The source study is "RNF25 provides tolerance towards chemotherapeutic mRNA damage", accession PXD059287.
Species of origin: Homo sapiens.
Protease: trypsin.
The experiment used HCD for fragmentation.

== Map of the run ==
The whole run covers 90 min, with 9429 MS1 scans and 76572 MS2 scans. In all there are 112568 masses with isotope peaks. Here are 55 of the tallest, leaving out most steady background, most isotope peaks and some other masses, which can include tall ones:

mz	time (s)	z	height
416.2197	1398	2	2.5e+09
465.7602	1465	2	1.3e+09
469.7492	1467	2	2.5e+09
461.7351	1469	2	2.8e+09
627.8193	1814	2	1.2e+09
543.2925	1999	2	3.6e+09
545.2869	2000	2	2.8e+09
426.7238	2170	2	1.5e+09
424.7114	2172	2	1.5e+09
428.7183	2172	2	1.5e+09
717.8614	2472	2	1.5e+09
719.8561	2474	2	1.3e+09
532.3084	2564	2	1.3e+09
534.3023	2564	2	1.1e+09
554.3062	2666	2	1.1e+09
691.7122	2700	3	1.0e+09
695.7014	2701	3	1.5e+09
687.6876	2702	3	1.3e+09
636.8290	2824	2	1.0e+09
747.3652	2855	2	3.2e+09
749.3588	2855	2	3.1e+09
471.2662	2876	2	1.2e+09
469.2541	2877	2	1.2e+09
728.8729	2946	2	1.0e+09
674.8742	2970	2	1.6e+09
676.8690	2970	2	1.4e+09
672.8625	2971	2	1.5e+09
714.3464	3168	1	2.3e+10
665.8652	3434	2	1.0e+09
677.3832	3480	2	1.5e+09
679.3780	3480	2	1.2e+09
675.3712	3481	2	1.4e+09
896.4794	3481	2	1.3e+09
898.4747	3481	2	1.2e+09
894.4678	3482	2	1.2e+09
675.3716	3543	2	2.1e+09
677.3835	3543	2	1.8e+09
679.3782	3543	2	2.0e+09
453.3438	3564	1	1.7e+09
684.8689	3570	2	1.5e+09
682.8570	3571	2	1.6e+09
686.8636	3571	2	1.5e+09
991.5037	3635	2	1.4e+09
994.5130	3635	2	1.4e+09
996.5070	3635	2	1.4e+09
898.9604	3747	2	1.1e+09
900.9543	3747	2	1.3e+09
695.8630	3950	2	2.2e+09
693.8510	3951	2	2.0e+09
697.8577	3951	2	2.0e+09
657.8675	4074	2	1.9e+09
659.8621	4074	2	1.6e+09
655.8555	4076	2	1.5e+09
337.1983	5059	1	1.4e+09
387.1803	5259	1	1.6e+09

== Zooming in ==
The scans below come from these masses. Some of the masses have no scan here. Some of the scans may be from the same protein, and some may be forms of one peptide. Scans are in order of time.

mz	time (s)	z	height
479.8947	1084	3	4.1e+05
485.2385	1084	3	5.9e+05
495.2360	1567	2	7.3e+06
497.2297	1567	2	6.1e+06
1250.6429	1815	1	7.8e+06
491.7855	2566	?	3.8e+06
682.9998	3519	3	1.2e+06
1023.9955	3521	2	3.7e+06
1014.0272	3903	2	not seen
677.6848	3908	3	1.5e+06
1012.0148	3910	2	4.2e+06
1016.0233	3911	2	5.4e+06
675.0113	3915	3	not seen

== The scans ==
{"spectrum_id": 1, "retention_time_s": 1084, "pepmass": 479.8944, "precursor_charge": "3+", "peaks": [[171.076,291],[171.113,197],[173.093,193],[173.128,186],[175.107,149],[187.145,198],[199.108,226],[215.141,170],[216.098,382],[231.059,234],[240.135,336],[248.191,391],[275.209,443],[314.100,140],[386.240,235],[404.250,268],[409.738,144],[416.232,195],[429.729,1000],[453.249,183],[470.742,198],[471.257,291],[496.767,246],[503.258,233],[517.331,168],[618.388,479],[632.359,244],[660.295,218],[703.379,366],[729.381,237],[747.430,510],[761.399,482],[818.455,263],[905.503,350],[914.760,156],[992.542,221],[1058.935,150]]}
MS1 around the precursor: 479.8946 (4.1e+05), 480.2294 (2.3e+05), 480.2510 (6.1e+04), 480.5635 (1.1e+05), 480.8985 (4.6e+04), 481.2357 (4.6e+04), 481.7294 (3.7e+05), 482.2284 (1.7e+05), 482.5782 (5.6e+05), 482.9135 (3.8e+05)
Peptide call: TNDDSSAETIEKK
Reliability: 0.99
Protein: X-linked retinitis pigmentosa GTPase regulator (RPGR, Q92834)
What each peak is: 747.430 [y6], 618.388 [y5], 275.209 [y2], 216.098 [b2], 905.503 [y8], 404.250 [y3], 818.455 [y7], 496.767 [y9^2+], 386.240 [y3-H2O], 231.059 [int(DD)], 992.542 [y9], 660.295 [y12-NH3^2+], 187.145 [int(TI-CO)], 453.249 [y8^2+], 215.141 [int(TI)], 517.331 [y4], 409.738 [y7^2+], 314.100 [b3-NH3]

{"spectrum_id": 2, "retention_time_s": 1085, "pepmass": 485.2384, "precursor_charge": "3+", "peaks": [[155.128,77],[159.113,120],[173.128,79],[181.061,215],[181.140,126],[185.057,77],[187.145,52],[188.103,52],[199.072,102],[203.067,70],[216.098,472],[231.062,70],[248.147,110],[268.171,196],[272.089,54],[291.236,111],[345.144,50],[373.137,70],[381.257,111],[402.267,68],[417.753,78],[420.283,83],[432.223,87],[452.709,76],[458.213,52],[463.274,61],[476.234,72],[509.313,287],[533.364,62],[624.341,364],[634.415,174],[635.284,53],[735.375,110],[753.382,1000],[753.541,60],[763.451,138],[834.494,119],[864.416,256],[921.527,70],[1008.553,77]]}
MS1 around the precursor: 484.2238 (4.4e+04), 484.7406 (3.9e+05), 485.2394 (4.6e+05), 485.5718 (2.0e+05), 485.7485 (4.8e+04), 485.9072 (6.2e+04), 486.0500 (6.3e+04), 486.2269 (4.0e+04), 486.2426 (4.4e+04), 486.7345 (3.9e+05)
Relative to scan 1, this peptide measures about 16.03 Da heavier. The peaks in common include that scan's b2. Shifted by that mass: that scan's y2 to 291.236, y3 to 420.283, y4 to 533.364, y5 to 634.415, y6 to 763.451.
Peptide call: TNDDSSAETIEK[+8.0142]K[+8.0142]
Reliability: 0.99
Protein: X-linked retinitis pigmentosa GTPase regulator (RPGR, Q92834)
What each peak is: 216.098 [b2], 634.415 [y5], 763.451 [y6], 834.494 [y7], 291.236 [y2], 199.072 [b2-NH3], 420.283 [y3], 417.753 [y7^2+], 155.128 [y1], 1008.553 [y9], 921.527 [y8], 402.267 [y3-H2O], 533.364 [y4], 188.103 [a2]

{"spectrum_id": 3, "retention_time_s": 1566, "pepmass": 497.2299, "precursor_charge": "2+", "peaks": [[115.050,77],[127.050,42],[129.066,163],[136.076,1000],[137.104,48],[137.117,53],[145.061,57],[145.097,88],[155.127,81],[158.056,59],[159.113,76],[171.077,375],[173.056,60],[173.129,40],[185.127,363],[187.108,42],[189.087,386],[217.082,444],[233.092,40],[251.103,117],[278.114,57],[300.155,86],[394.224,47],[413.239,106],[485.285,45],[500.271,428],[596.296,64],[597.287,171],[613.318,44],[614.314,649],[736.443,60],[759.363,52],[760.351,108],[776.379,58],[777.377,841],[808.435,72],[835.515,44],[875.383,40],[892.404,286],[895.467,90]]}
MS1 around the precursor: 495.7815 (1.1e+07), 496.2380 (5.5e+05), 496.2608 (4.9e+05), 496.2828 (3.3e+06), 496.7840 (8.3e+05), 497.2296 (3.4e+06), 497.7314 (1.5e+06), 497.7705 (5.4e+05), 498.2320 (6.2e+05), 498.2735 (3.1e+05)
Peptide call: TDYNSLDR[+10.0083]
Reliability: 0.99
Protein: Transmembrane protein 168 (TMEM168, Q9H0V1)
What each peak is: 136.076 [imm. Y], 777.377 [y6], 614.314 [y5], 217.082 [b2], 500.271 [y4], 189.087 [a2], 185.127 [y1], 892.404 [y7], 597.287 [y5-NH3], 760.351 [y6-NH3], 413.239 [y3], 300.155 [y2], 278.114 [int(YN)], 759.363 [y6-H2O], 875.383 [y7-NH3]

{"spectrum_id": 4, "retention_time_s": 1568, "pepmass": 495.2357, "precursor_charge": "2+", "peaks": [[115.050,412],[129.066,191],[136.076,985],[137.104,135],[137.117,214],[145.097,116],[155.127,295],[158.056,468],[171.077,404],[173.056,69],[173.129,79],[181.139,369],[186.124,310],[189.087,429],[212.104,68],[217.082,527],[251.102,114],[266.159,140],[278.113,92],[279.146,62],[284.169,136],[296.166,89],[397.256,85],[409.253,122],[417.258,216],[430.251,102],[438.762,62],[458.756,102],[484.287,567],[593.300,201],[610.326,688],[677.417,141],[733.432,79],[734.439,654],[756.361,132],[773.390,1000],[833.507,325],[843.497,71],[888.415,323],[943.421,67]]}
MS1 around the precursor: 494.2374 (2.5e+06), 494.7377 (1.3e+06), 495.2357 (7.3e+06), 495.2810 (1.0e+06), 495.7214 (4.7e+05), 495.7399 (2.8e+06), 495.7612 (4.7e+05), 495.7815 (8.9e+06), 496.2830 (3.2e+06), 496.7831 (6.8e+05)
Compared with scan 3, the neutral mass is about 3.99 Da lighter. Shared peaks include that scan's b2. Shifted by that mass: that scan's y1 to 181.139, y2 to 296.166, y3 to 409.253, y5 to 610.326, y6 to 773.390.
Peptide call: TDYNSLDR[+6.0201]
Reliability: 0.99
Protein: Transmembrane protein 168 (TMEM168, Q9H0V1)
What each peak is: 773.390 [y6], 136.076 [imm. Y], 610.326 [y5], 217.082 [b2], 189.087 [a2], 181.139 [y1], 888.415 [y7], 593.300 [y5-NH3], 756.361 [y6-NH3], 409.253 [y3], 278.113 [int(YN)], 296.166 [y2]

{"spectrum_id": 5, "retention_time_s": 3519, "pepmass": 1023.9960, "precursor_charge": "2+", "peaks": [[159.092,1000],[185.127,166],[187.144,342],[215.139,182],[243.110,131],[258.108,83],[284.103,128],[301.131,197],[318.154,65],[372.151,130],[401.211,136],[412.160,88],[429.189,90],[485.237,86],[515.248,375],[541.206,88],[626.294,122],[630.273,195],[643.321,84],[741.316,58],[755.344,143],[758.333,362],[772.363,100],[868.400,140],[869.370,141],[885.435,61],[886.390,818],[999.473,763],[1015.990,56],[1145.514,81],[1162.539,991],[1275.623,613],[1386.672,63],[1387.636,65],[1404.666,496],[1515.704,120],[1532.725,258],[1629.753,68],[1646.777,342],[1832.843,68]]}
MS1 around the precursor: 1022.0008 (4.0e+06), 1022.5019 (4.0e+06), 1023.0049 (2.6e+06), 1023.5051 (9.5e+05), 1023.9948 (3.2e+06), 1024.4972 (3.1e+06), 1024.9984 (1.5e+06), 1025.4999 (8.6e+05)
Peptide call: TLWNQELYIQQDNSER[+10.0083]
Reliability: 0.99
Protein: G-patch domain and KOW motifs-containing protein (GPKOW, Q92917)
What each peak is: 159.092 [imm. W], 1162.539 [y9], 886.390 [y7], 999.473 [y8], 1275.623 [y10], 1404.666 [y11], 515.248 [y4], 758.333 [y6], 1646.777 [b13], 187.144 [a2], 301.131 [int(WN)], 630.273 [y5], 215.139 [b2], 185.127 [y1], 755.344 [b6-NH3], 869.370 [y7-NH3], 243.110 [int(NQ)], 372.151 [int(NQE)], 626.294 [b5-NH3], 1515.704 [b12-NH3], 772.363 [b6], 429.189 [int(WNQ)], 485.237 [int(NQEL)], 643.321 [b5], 258.108 [int(QE)], 1145.514 [y9-NH3], 1629.753 [b13-NH3], 1832.843 [y14], 1387.636 [y11-NH3]

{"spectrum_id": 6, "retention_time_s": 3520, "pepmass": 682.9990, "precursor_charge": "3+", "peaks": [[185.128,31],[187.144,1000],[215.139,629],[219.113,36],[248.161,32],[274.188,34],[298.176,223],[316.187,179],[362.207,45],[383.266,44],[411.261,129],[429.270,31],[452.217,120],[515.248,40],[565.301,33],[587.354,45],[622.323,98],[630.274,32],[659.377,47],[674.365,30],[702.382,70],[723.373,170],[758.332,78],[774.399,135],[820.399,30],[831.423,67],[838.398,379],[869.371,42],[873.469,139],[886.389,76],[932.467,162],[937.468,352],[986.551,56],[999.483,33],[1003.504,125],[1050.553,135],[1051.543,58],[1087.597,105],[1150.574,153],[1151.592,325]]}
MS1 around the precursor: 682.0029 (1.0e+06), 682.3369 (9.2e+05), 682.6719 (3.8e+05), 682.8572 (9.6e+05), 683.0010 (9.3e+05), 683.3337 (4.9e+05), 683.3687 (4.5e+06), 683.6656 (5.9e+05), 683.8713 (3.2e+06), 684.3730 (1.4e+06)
Same neutral mass as scan 5, in a different charge state and at about the same time. The peaks in common include scan 5's b2, y1, y4, y5, y6, y7 and y8.
Peptide call: TLWNQELYIQQDNSER[+10.0083]
Reliability: 0.90
Protein: G-patch domain and KOW motifs-containing protein (GPKOW, Q92917)
What each peak is: 187.144 [a2], 215.139 [b2], 758.332 [y6], 886.389 [y7], 869.371 [y7-NH3], 515.248 [y4], 999.483 [y8], 630.274 [y5], 185.128 [y1]

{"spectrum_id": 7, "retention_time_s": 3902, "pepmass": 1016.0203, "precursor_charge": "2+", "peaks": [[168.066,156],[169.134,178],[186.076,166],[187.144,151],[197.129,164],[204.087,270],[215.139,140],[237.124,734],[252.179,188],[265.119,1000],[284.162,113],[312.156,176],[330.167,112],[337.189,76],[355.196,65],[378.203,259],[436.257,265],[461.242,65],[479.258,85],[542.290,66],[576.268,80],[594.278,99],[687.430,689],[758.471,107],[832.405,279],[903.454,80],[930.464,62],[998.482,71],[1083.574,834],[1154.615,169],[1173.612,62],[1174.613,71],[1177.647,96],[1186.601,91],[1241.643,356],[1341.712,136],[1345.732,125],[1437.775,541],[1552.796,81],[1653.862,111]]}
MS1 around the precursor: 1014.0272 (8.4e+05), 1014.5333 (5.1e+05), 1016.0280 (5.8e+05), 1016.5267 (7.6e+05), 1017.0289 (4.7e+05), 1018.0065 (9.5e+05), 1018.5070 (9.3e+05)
Peptide call: TYITDPVSAPC[+125.0477]APPLQPK[+8.0142]
Reliability: 0.90
Protein: Lipoma-preferred partner (LPP, Q93052)
What each peak is: 265.119 [b2], 1083.574 [y9], 237.124 [a2], 687.430 [y6], 1437.775 [y13], 1241.643 [y11], 436.257 [int(PPLQ)], 378.203 [b3], 252.179 [y2], 169.134 [int(PV-CO)], 312.156 [int(DPV)], 1154.615 [y10], 197.129 [int(PV)], 187.144 [int(IT-CO)], 215.139 [int(IT)], 284.162 [int(PVS)], 330.167 [int(ITD)], 1653.862 [y15], 758.471 [y7], 594.278 [b5], 479.258 [b4], 1552.796 [y14], 576.268 [b5-H2O], 542.290 [y9^2+], 355.196 [int(PVSA)], 461.242 [b4-H2O], 930.464 [b9-H2O]

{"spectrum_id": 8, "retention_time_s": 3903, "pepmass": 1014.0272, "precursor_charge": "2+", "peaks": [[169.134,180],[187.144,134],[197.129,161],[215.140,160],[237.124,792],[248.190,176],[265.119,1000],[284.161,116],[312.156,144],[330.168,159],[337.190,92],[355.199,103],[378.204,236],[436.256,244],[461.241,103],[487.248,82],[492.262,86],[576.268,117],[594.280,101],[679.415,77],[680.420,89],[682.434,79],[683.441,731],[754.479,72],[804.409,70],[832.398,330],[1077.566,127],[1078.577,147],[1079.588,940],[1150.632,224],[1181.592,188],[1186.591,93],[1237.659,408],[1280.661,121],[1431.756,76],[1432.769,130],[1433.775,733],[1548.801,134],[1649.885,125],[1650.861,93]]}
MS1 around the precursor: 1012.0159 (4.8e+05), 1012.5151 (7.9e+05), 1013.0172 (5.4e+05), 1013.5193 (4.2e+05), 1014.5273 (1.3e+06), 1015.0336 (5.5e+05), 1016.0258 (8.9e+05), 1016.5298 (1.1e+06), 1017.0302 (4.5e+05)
Relative to scan 7, this peptide measures about 3.99 Da lighter. Recurring here: that scan's b2, b3 and b5. Moved by the same mass: scan 7's y2 to 248.190, y6 to 683.441, y7 to 754.479, y9 to 1079.588, y10 to 1150.632.
Peptide call: TYITDPVSAPC[+125.0477]APPLQPK[+4.0251]
Reliability: 0.90
Protein: Lipoma-preferred partner (LPP, Q93052)
What each peak is: 265.119 [b2], 1079.588 [y9], 237.124 [a2], 1433.775 [y13], 683.441 [y6], 1237.659 [y11], 436.256 [int(PPLQ)], 378.204 [b3], 1150.632 [y10], 169.134 [int(PV-CO)], 248.190 [y2], 197.129 [int(PV)], 215.140 [int(IT)], 330.168 [int(ITD)], 312.156 [int(DPV)], 187.144 [int(IT-CO)], 1548.801 [y14], 576.268 [b5-H2O], 284.161 [int(PVS)], 355.199 [int(PVSA)], 461.241 [b4-H2O], 594.280 [b5], 754.479 [y7]

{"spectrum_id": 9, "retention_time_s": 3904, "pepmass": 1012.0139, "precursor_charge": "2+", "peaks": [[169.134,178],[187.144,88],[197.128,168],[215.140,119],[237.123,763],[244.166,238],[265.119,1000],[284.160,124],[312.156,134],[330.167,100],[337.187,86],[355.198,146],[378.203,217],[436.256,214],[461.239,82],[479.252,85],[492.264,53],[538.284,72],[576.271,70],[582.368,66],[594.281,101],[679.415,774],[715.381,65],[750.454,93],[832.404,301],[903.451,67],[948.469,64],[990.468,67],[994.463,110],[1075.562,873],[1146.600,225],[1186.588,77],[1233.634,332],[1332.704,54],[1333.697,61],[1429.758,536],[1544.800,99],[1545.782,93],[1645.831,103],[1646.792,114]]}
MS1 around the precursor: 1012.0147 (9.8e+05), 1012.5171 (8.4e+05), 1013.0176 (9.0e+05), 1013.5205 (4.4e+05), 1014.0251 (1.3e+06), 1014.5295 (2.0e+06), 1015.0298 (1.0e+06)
Against scan 8, the neutral mass is about 4.03 Da lighter. Shared peaks include scan 8's b2, b3 and b5. Moved by the same mass: scan 8's y2 to 244.166, y6 to 679.415, y7 to 750.454, y9 to 1075.562, y10 to 1146.600.
Peptide call: TYITDPVSAPC[+125.0477]APPLQPK
Reliability: 0.90
Protein: Lipoma-preferred partner (LPP, Q93052)
What each peak is: 265.119 [b2], 1075.562 [y9], 679.415 [y6], 237.123 [a2], 1429.758 [y13], 1233.634 [y11], 244.166 [y2], 1146.600 [y10], 378.203 [b3], 436.256 [int(PPLQ)], 169.134 [int(PV-CO)], 197.128 [int(PV)], 355.198 [y3-NH3], 312.156 [int(DPV)], 284.160 [int(PVS)], 215.140 [int(IT)], 1645.831 [y15], 594.281 [b5], 330.167 [int(ITD)], 1544.800 [y14], 750.454 [y7], 187.144 [int(IT-CO)], 479.252 [b4], 461.239 [b4-H2O], 538.284 [y9^2+], 576.271 [b5-H2O], 582.368 [y5], 715.381 [y13^2+], 948.469 [b9], 1333.697 [y12 isotope], 1332.704 [y12]

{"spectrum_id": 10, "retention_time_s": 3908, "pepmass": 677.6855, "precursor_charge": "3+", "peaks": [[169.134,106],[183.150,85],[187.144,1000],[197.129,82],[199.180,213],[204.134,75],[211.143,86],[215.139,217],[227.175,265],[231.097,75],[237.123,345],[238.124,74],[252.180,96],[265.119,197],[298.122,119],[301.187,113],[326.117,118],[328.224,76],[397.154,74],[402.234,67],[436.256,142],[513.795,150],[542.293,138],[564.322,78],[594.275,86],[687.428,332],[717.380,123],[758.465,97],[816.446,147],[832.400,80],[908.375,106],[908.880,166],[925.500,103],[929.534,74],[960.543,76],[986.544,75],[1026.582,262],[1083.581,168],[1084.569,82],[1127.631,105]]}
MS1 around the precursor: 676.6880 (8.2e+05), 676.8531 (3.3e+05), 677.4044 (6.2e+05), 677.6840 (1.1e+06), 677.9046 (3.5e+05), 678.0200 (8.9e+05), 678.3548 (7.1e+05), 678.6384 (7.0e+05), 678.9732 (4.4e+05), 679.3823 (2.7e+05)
The same neutral mass as scan 7, at another charge and at about the same time. Recurring here: scan 7's b2, b5, y2, y6, y7, y9 and y9^2+.
Peptide call: TYITDPVSAPC[+125.0477]APPLQPK[+8.0142]
Reliability: 0.85
Protein: Lipoma-preferred partner (LPP, Q93052)
What each peak is: 237.123 [a2], 687.428 [y6], 265.119 [b2], 1083.581 [y9], 436.256 [int(PPLQ)], 542.293 [y9^2+], 758.465 [y7], 252.180 [y2], 594.275 [b5], 397.154 [int(APC[+125.0477])]

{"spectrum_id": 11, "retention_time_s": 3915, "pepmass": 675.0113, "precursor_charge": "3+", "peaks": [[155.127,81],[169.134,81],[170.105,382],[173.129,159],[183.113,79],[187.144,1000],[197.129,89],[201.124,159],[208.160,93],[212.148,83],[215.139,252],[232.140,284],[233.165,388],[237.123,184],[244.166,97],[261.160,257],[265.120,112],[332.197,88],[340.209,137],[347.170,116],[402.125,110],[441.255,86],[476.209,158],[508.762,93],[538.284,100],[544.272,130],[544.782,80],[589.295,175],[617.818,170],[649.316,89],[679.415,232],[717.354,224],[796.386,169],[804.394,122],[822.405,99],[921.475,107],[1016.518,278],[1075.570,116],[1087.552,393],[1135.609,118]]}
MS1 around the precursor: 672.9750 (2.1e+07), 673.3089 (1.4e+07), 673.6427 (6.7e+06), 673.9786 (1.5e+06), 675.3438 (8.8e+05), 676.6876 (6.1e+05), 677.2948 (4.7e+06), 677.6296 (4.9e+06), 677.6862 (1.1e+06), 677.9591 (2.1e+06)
Same neutral mass as scan 9, in a different charge state and at about the same time. Shared peaks include scan 9's b2, y2, y6, y9 and y9^2+.
Peptide call: TYITDPVSAPC[+125.0477]APPLQPK
Reliability: 0.60
Protein: Lipoma-preferred partner (LPP, Q93052), if the peptide is right
What each peak is: 679.415 [y6], 237.123 [a2], 340.209 [y6^2+], 1075.570 [y9], 265.120 [b2], 538.284 [y9^2+], 244.166 [y2]

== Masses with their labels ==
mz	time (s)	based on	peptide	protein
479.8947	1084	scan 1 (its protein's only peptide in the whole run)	TNDDSSAETIEKK	RPGR (rests on one peptide)
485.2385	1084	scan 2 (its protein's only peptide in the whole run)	TNDDSSAETIEK[+8.0142]K[+8.0142]	RPGR (rests on one peptide)
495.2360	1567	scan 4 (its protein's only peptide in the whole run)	TDYNSLDR[+6.0201]	TMEM168 (rests on one peptide)
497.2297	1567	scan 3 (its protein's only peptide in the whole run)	TDYNSLDR[+10.0083]	TMEM168 (rests on one peptide)
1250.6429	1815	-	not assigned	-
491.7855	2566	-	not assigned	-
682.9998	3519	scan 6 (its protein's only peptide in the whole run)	TLWNQELYIQQDNSER[+10.0083]	GPKOW (rests on one peptide)
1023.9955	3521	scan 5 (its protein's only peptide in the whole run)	TLWNQELYIQQDNSER[+10.0083]	GPKOW (rests on one peptide)
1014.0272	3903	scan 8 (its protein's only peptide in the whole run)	TYITDPVSAPC[+125.0477]APPLQPK[+4.0251]	LPP (rests on one peptide)
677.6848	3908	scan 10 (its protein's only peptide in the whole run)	TYITDPVSAPC[+125.0477]APPLQPK[+8.0142]	LPP (rests on one peptide)
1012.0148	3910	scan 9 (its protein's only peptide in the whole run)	TYITDPVSAPC[+125.0477]APPLQPK	LPP (rests on one peptide)
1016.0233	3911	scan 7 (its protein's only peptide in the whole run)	TYITDPVSAPC[+125.0477]APPLQPK[+8.0142]	LPP (rests on one peptide)
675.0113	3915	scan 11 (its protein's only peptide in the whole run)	TYITDPVSAPC[+125.0477]APPLQPK (uncertain)	LPP, if the peptide is right (rests on one peptide)